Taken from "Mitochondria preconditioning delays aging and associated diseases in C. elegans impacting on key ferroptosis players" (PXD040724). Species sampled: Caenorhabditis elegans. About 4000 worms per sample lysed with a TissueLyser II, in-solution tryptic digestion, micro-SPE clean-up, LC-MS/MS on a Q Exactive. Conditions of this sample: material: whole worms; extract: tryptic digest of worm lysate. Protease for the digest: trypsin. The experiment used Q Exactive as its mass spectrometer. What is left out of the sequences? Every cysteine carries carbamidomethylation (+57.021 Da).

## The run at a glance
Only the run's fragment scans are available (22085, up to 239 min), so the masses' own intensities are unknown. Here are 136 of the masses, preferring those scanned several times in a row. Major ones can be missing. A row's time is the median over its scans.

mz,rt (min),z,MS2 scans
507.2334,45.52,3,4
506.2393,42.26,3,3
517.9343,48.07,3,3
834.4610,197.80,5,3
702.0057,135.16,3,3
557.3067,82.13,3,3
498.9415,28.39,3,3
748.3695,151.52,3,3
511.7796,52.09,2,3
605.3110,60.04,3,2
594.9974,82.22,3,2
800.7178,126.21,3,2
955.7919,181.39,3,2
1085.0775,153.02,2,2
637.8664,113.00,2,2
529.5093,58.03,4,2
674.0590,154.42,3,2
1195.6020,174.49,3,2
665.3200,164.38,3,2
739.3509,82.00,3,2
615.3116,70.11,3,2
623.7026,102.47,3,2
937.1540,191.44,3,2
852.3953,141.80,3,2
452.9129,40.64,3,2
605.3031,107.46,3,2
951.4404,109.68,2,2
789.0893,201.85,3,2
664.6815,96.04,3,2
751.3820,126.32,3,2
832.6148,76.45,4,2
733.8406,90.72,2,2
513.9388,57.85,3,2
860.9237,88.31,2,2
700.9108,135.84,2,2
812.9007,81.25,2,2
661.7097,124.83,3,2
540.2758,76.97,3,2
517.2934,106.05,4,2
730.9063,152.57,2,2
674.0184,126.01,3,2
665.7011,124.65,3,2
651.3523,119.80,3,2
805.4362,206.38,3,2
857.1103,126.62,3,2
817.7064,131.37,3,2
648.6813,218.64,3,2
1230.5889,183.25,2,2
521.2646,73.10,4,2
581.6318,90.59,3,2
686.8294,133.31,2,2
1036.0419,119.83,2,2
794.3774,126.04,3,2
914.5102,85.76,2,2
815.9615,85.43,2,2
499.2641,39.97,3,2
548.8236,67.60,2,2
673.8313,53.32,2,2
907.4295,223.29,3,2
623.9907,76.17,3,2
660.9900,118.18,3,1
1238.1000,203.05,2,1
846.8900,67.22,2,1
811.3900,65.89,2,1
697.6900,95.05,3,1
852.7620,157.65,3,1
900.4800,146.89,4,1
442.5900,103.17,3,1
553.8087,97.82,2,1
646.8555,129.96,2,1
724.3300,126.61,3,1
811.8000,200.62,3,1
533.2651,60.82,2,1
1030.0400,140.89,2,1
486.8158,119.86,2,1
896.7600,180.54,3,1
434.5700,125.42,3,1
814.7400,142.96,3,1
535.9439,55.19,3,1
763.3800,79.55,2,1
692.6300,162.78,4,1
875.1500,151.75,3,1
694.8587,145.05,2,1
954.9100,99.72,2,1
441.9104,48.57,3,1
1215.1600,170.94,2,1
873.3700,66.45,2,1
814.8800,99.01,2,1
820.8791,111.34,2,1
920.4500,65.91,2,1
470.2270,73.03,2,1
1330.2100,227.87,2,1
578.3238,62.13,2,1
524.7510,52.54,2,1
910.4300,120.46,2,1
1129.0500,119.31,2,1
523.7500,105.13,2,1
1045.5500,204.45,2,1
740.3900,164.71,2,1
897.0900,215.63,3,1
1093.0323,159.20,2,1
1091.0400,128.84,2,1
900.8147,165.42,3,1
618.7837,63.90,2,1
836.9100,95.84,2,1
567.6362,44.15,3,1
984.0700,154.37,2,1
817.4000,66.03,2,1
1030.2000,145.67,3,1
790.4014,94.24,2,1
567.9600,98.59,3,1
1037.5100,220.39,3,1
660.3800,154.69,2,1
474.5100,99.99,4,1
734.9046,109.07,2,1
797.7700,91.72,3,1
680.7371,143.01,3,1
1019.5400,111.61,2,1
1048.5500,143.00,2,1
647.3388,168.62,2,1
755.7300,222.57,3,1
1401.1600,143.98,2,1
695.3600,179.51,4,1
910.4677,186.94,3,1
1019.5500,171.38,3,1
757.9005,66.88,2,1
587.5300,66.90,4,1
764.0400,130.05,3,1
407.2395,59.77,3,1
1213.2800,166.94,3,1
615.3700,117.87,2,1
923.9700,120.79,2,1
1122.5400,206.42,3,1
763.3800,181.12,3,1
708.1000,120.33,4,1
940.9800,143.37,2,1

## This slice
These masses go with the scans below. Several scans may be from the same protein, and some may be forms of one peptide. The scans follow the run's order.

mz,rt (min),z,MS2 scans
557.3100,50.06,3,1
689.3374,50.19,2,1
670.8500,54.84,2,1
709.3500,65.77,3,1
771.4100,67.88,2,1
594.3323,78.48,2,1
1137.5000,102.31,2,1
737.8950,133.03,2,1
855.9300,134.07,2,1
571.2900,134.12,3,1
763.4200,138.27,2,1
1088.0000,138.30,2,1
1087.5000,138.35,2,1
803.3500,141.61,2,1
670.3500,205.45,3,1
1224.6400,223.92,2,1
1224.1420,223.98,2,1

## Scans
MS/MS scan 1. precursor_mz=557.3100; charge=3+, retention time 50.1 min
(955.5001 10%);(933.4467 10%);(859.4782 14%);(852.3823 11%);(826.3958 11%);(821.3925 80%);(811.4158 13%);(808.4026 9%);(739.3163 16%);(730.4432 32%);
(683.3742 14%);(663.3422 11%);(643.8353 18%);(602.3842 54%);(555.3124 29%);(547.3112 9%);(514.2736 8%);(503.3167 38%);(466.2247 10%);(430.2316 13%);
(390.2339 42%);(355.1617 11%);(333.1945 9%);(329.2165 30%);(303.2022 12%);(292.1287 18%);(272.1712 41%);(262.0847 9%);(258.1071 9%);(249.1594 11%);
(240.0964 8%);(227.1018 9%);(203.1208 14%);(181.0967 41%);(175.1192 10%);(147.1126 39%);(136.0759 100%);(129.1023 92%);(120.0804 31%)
Peptide: KLSPEQQEQVISGVK, 99%
Peak identities: 147.1126 is y1 | 303.2022 is y3 | 390.2339 is y4 | 503.3167 is y5 | 602.3842 is y6 | 730.4432 is y7 | 859.4782 is y8 | 329.2165 is b3 | 555.3124 is b5 | 683.3742 is b6 | 129.1023 is y1-H2O | 355.1617 is internal PEQ

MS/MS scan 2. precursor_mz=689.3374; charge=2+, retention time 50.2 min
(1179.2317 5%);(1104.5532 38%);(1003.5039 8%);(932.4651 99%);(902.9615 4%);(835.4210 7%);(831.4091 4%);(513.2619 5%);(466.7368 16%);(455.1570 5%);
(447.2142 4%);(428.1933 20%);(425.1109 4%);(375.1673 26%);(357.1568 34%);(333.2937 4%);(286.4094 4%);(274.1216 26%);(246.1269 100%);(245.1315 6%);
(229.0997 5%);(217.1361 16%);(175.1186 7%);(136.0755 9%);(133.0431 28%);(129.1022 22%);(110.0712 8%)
Peptide: CITAPGSSLASGEK, 90%
Peak identities: 835.4210 is y9 | 932.4651 is y10 | 466.7368 is y10(2+) | 1003.5039 is y11 | 1104.5532 is y12 | 274.1216 is b2 | 375.1673 is b3 | 129.1022 is y1-H2O | 357.1568 is b3-H2O | 428.1933 is b4-H2O | 133.0431 is a1 | 246.1269 is a2 | 513.2619 is internal PGSSLA

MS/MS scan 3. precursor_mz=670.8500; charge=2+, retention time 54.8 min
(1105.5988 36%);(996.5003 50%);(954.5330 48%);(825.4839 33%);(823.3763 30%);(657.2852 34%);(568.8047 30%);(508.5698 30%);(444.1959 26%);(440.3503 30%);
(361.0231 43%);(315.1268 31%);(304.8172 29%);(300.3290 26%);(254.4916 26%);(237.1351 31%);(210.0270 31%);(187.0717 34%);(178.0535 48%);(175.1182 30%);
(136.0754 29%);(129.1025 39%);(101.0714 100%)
Peptide: no reliable match

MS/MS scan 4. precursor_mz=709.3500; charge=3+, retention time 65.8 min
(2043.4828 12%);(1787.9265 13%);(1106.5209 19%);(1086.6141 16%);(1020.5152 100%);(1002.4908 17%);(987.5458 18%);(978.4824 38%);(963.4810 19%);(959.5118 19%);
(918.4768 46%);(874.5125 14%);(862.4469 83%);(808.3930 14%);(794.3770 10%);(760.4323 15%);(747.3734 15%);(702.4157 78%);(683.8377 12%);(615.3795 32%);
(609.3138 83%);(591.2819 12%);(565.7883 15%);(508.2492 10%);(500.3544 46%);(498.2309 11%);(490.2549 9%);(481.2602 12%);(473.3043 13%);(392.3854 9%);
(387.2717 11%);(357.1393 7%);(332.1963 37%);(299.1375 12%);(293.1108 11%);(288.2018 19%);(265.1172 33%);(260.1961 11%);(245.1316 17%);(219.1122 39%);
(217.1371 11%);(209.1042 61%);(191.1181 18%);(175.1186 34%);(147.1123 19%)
Peptide: IMVHQPSGGAQGTCSDIVIR, 99%
Peak identities: 175.1186 is y1 | 288.2018 is y2 | 387.2717 is y3 | 500.3544 is y4 | 615.3795 is y5 | 702.4157 is y6 | 862.4469 is y7 | 963.4810 is y8 | 1020.5152 is y9 | 245.1316 is b2 | 481.2602 is b4 | 609.3138 is b5 | 978.4824 is b10 | 1106.5209 is b11 | 1002.4908 is y9-H2O | 565.7883 is y10-H2O(2+) | 217.1371 is a2 | 498.2309 is internal PSGGAQ

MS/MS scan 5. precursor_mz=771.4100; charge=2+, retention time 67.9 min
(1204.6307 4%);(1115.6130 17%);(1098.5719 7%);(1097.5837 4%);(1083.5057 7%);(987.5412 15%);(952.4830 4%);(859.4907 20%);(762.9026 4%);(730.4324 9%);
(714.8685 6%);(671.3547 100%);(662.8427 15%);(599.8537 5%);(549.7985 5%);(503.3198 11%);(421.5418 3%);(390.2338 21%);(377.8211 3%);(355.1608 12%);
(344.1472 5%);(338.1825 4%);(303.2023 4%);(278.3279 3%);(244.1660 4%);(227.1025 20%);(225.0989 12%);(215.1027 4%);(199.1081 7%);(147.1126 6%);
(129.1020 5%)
Relative to scan 1, the neutral mass is about 128.10 Da lighter. Shared peaks include scan 1's y1, y3, y4, y5, y7 and y8.
Peptide: LSPEQQEQVISGVK, 99%
Peak identities: 147.1126 is y1 | 303.2023 is y3 | 390.2338 is y4 | 503.3198 is y5 | 730.4324 is y7 | 859.4907 is y8 | 987.5412 is y9 | 1115.6130 is y10 | 671.3547 is y12(2+) | 714.8685 is y13(2+) | 129.1020 is y1-H2O | 1097.5837 is y10-H2O | 1098.5719 is y10-NH3 | 549.7985 is y10-NH3(2+) | 662.8427 is y12-NH3(2+) | 762.9026 is precursor-NH3(2+) | 199.1081 is internal PE-CO | 227.1025 is internal PE | 355.1608 is internal PEQ

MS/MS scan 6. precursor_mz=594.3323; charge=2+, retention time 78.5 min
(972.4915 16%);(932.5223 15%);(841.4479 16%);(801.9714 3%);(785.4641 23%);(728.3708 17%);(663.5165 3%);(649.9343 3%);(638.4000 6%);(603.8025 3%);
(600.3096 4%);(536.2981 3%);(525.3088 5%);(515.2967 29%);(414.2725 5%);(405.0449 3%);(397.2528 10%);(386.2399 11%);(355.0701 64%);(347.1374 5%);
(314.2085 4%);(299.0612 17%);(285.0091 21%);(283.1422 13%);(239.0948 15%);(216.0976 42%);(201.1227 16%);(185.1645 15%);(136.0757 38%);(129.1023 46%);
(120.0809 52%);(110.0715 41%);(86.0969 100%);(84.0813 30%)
Peptide: ASPFFLQHIK, 99%
Peak identities: 397.2528 is y3 | 525.3088 is y4 | 638.4000 is y5 | 785.4641 is y6 | 932.5223 is y7 | 515.2967 is y8(2+) | 129.1023 is y1-H2O | 84.0813 is immonium K-NH3 | 86.0969 is immonium L/I | 110.0715 is immonium H | 120.0809 is immonium F

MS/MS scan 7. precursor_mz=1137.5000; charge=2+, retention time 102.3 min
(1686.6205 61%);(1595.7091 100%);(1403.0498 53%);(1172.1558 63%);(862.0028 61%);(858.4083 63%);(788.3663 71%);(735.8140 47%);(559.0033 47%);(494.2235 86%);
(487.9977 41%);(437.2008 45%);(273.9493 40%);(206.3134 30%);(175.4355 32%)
Peptide: RLQEEMASSGGMGGGFGQGPSFS, 60%
Peak identities: 437.2008 is y4 | 494.2235 is y5 | 858.4083 is b7 | 1595.7091 is b16

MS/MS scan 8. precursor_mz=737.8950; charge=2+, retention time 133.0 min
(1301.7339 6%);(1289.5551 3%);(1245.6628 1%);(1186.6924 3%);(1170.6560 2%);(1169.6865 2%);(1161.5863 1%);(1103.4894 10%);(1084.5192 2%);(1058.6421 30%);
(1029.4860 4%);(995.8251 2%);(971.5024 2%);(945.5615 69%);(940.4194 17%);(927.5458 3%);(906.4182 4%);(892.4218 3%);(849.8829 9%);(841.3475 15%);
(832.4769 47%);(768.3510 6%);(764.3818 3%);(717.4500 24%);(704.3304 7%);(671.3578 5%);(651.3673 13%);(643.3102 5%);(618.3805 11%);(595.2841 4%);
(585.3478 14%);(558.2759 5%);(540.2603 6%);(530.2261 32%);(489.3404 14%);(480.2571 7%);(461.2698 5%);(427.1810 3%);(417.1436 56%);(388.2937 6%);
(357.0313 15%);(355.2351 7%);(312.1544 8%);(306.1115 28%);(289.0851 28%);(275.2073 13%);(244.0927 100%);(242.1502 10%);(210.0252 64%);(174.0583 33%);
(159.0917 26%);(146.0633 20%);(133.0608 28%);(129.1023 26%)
Peptide: (+42.01)-MDQLLDVETLKK, 99%
Peak identities: 275.2073 is y2 | 388.2937 is y3 | 489.3404 is y4 | 618.3805 is y5 | 717.4500 is y6 | 832.4769 is y7 | 945.5615 is y8 | 1058.6421 is y9 | 1186.6924 is y10 | 1301.7339 is y11 | 651.3673 is y11(2+) | 174.0583 is b1 | 289.0851 is b2 | 417.1436 is b3 | 530.2261 is b4 | 643.3102 is b5 | 129.1023 is y1-H2O | 927.5458 is y8-H2O | 1169.6865 is y10-NH3 | 585.3478 is y10-NH3(2+) | 146.0633 is a1 | 242.1502 is internal QL | 244.0927 is internal DQ | 355.2351 is internal QLL

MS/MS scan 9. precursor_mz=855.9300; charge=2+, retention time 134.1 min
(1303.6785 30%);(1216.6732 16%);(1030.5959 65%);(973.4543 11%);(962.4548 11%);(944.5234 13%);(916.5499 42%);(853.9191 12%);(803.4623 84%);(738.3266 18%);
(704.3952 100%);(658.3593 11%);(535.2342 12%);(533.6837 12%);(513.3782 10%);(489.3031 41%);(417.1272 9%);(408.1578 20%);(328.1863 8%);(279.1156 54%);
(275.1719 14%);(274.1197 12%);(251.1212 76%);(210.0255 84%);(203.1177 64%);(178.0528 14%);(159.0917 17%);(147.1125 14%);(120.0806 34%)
Peptide: FMESWNLVSQTLQK, 99%
Peak identities: 147.1125 is y1 | 275.1719 is y2 | 489.3031 is y4 | 704.3952 is y6 | 803.4623 is y7 | 916.5499 is y8 | 1030.5959 is y9 | 1216.6732 is y10 | 279.1156 is b2 | 408.1578 is b3 | 251.1212 is a2 | 274.1197 is internal SW | 120.0806 is immonium F | 159.0917 is immonium W

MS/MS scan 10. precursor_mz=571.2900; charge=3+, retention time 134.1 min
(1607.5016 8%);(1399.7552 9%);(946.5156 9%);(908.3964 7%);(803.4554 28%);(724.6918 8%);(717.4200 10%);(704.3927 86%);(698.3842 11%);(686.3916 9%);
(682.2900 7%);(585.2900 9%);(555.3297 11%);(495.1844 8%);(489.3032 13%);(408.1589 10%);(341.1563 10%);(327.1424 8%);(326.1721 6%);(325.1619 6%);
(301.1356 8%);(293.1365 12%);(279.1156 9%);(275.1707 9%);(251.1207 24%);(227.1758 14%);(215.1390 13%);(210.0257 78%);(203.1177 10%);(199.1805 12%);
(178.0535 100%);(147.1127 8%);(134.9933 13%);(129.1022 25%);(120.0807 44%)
Peptide: FMESWNLVSQTLQK with an M+1 precursor, 98%
Peak identities: 147.1127 is y1 | 275.1707 is y2 | 489.3032 is y4 | 704.3927 is y6 | 803.4554 is y7 | 279.1156 is b2 | 408.1589 is b3 | 908.3964 is b7 | 129.1022 is y1-H2O | 251.1207 is a2 | 120.0807 is immonium F

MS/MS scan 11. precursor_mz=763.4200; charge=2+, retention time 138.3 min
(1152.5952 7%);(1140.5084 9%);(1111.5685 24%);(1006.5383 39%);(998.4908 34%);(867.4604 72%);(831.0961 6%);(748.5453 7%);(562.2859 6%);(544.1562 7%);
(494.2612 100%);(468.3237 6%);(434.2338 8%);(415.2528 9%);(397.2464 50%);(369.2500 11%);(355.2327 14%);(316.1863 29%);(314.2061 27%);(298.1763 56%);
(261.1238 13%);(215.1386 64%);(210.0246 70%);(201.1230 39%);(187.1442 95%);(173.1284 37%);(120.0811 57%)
Peptide: TITVIMPYLPYSK, 99%
Peak identities: 494.2612 is y4 | 867.4604 is y7 | 434.2338 is y7(2+) | 998.4908 is y8 | 215.1386 is b2 | 316.1863 is b3 | 415.2528 is b4 | 298.1763 is b3-H2O | 397.2464 is b4-H2O | 187.1442 is a2 | 173.1284 is internal TV-CO | 201.1230 is internal TV | 261.1238 is internal PY | 314.2061 is internal ITV

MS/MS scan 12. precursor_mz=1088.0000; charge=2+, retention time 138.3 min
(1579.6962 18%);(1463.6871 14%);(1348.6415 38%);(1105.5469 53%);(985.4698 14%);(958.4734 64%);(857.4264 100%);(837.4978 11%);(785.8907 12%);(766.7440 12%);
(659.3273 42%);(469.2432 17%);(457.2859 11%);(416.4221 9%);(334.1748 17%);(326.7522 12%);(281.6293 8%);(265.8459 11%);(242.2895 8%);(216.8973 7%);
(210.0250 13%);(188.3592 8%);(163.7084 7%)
Peptide: IGYYVDDGWFTPTPVCQR with an M+1 precursor, 90%
Peak identities: 659.3273 is y5 | 857.4264 is y7 | 958.4734 is y8 | 1105.5469 is y9 | 1348.6415 is y11 | 334.1748 is b3

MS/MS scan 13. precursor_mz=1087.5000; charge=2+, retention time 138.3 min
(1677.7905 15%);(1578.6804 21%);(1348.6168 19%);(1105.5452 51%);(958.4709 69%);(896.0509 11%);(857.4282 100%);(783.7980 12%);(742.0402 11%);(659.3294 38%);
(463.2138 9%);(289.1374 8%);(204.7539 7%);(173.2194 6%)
Peptide: IGYYVDDGWFTPTPVCQR, 90%
Peak identities: 463.2138 is y3 | 659.3294 is y5 | 857.4282 is y7 | 958.4709 is y8 | 1105.5452 is y9 | 1578.6804 is y13 | 1677.7905 is y14

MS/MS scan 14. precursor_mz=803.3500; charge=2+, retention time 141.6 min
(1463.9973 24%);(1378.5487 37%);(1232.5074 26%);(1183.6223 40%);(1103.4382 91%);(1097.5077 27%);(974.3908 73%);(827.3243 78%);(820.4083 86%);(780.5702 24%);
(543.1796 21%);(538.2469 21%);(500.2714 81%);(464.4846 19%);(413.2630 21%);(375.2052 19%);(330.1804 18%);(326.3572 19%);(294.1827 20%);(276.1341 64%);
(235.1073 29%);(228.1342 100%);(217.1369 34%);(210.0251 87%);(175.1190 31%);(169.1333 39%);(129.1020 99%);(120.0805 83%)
Peptide: INFQEFCEMMTR, 99%
Peak identities: 175.1190 is y1 | 538.2469 is y4 | 827.3243 is y6 | 974.3908 is y7 | 1103.4382 is y8 | 1378.5487 is y10 | 228.1342 is b2 | 375.2052 is b3 | 276.1341 is internal FQ | 120.0805 is immonium F

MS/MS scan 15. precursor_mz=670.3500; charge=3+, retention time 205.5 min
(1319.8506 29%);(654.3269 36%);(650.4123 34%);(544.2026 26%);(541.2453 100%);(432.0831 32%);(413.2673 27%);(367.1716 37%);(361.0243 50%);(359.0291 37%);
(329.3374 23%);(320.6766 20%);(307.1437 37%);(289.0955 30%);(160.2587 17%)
Peptide: NVNNDVMELLVLIYACK with an M+1 precursor, 55%
Peak identities: 307.1437 is y2 | 541.2453 is y4 | 654.3269 is y5

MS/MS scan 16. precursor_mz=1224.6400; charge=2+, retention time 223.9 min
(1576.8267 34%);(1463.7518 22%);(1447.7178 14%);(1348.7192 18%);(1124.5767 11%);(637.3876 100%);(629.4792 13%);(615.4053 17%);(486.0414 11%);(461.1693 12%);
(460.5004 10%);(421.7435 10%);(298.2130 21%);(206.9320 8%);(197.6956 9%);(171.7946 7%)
Peptide: IAIMVDDIIDDAQSFVAAAEVLK with an M+1 precursor, 60%
Peak identities: 1348.7192 is y13 | 1463.7518 is y14 | 1576.8267 is y15 | 298.2130 is b3 | 461.1693 is internal MVDD

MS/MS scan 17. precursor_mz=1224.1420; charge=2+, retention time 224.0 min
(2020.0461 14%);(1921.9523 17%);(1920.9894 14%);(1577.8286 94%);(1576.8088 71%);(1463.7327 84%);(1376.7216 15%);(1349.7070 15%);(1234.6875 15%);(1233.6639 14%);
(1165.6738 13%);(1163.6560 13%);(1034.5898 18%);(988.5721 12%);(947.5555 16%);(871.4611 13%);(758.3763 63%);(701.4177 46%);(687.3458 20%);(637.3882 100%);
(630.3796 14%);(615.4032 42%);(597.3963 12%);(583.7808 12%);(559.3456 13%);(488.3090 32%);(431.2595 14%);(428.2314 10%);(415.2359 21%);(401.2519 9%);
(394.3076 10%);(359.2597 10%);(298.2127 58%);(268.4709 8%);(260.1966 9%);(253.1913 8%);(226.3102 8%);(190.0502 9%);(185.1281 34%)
Peptide: IAIMVDDIIDDAQSFVAAAEVLK, 99%
Peak identities: 260.1966 is y2 | 359.2597 is y3 | 488.3090 is y4 | 559.3456 is y5 | 630.3796 is y6 | 701.4177 is y7 | 947.5555 is y9 | 1034.5898 is y10 | 1233.6639 is y12 | 1463.7327 is y14 | 1576.8088 is y15 | 185.1281 is b2 | 298.2127 is b3 | 758.3763 is b7 | 871.4611 is b8 | 415.2359 is internal AIMV

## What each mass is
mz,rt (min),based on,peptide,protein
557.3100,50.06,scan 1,KLSPEQQEQVISGVK,tin-13
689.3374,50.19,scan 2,CITAPGSSLASGEK,tin-13
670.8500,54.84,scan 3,unknown,-
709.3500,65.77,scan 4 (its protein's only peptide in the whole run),IMVHQPSGGAQGTCSDIVIR,clpp-1 (rests on one peptide)
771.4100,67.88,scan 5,LSPEQQEQVISGVK,tin-13
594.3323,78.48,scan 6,ASPFFLQHIK,Ribose-phosphate pyrophosphokinase N-terminal domain-containing protein (Q23166)
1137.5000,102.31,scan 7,RLQEEMASSGGMGGGFGQGPSFS (uncertain),"tin-13, if the peptide is right"
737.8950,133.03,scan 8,(+42.01)-MDQLLDVETLKK,tin-13
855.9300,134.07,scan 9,FMESWNLVSQTLQK,tin-13
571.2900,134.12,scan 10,FMESWNLVSQTLQK with an M+1 precursor,tin-13
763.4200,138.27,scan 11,TITVIMPYLPYSK,Ribose-phosphate pyrophosphokinase N-terminal domain-containing protein (Q23166)
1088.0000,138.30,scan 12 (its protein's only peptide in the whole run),IGYYVDDGWFTPTPVCQR with an M+1 precursor,faah-2 (rests on one peptide)
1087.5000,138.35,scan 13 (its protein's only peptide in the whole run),IGYYVDDGWFTPTPVCQR,faah-2 (rests on one peptide)
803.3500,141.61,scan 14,INFQEFCEMMTR,cal-5
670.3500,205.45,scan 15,NVNNDVMELLVLIYACK with an M+1 precursor (uncertain),"Ribose-phosphate pyrophosphokinase N-terminal domain-containing protein (Q23166), if the peptide is right"
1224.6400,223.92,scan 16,IAIMVDDIIDDAQSFVAAAEVLK with an M+1 precursor (uncertain),"Ribose-phosphate pyrophosphokinase N-terminal domain-containing protein (Q23166), if the peptide is right"
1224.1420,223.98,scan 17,IAIMVDDIIDDAQSFVAAAEVLK,Ribose-phosphate pyrophosphokinase N-terminal domain-containing protein (Q23166)

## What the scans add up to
- Scans 1, 2, 5, 8, 9 and 10: 5 peptides of Mitochondrial import inner membrane translocase subunit tim-13 (tin-13, O45319). These scans cover residues 1-26, 49-62 and 72-85 of its 108 residues. Scan 7 may belong here too.
- Scans 6, 11 and 17: 3 peptides of Ribose-phosphate pyrophosphokinase N-terminal domain-containing protein (CELE_W04G3.5, Q23166). These scans cover residues 91-103, 153-162 and 248-270 of its 353 residues. Scans 15 and 16 may belong here too.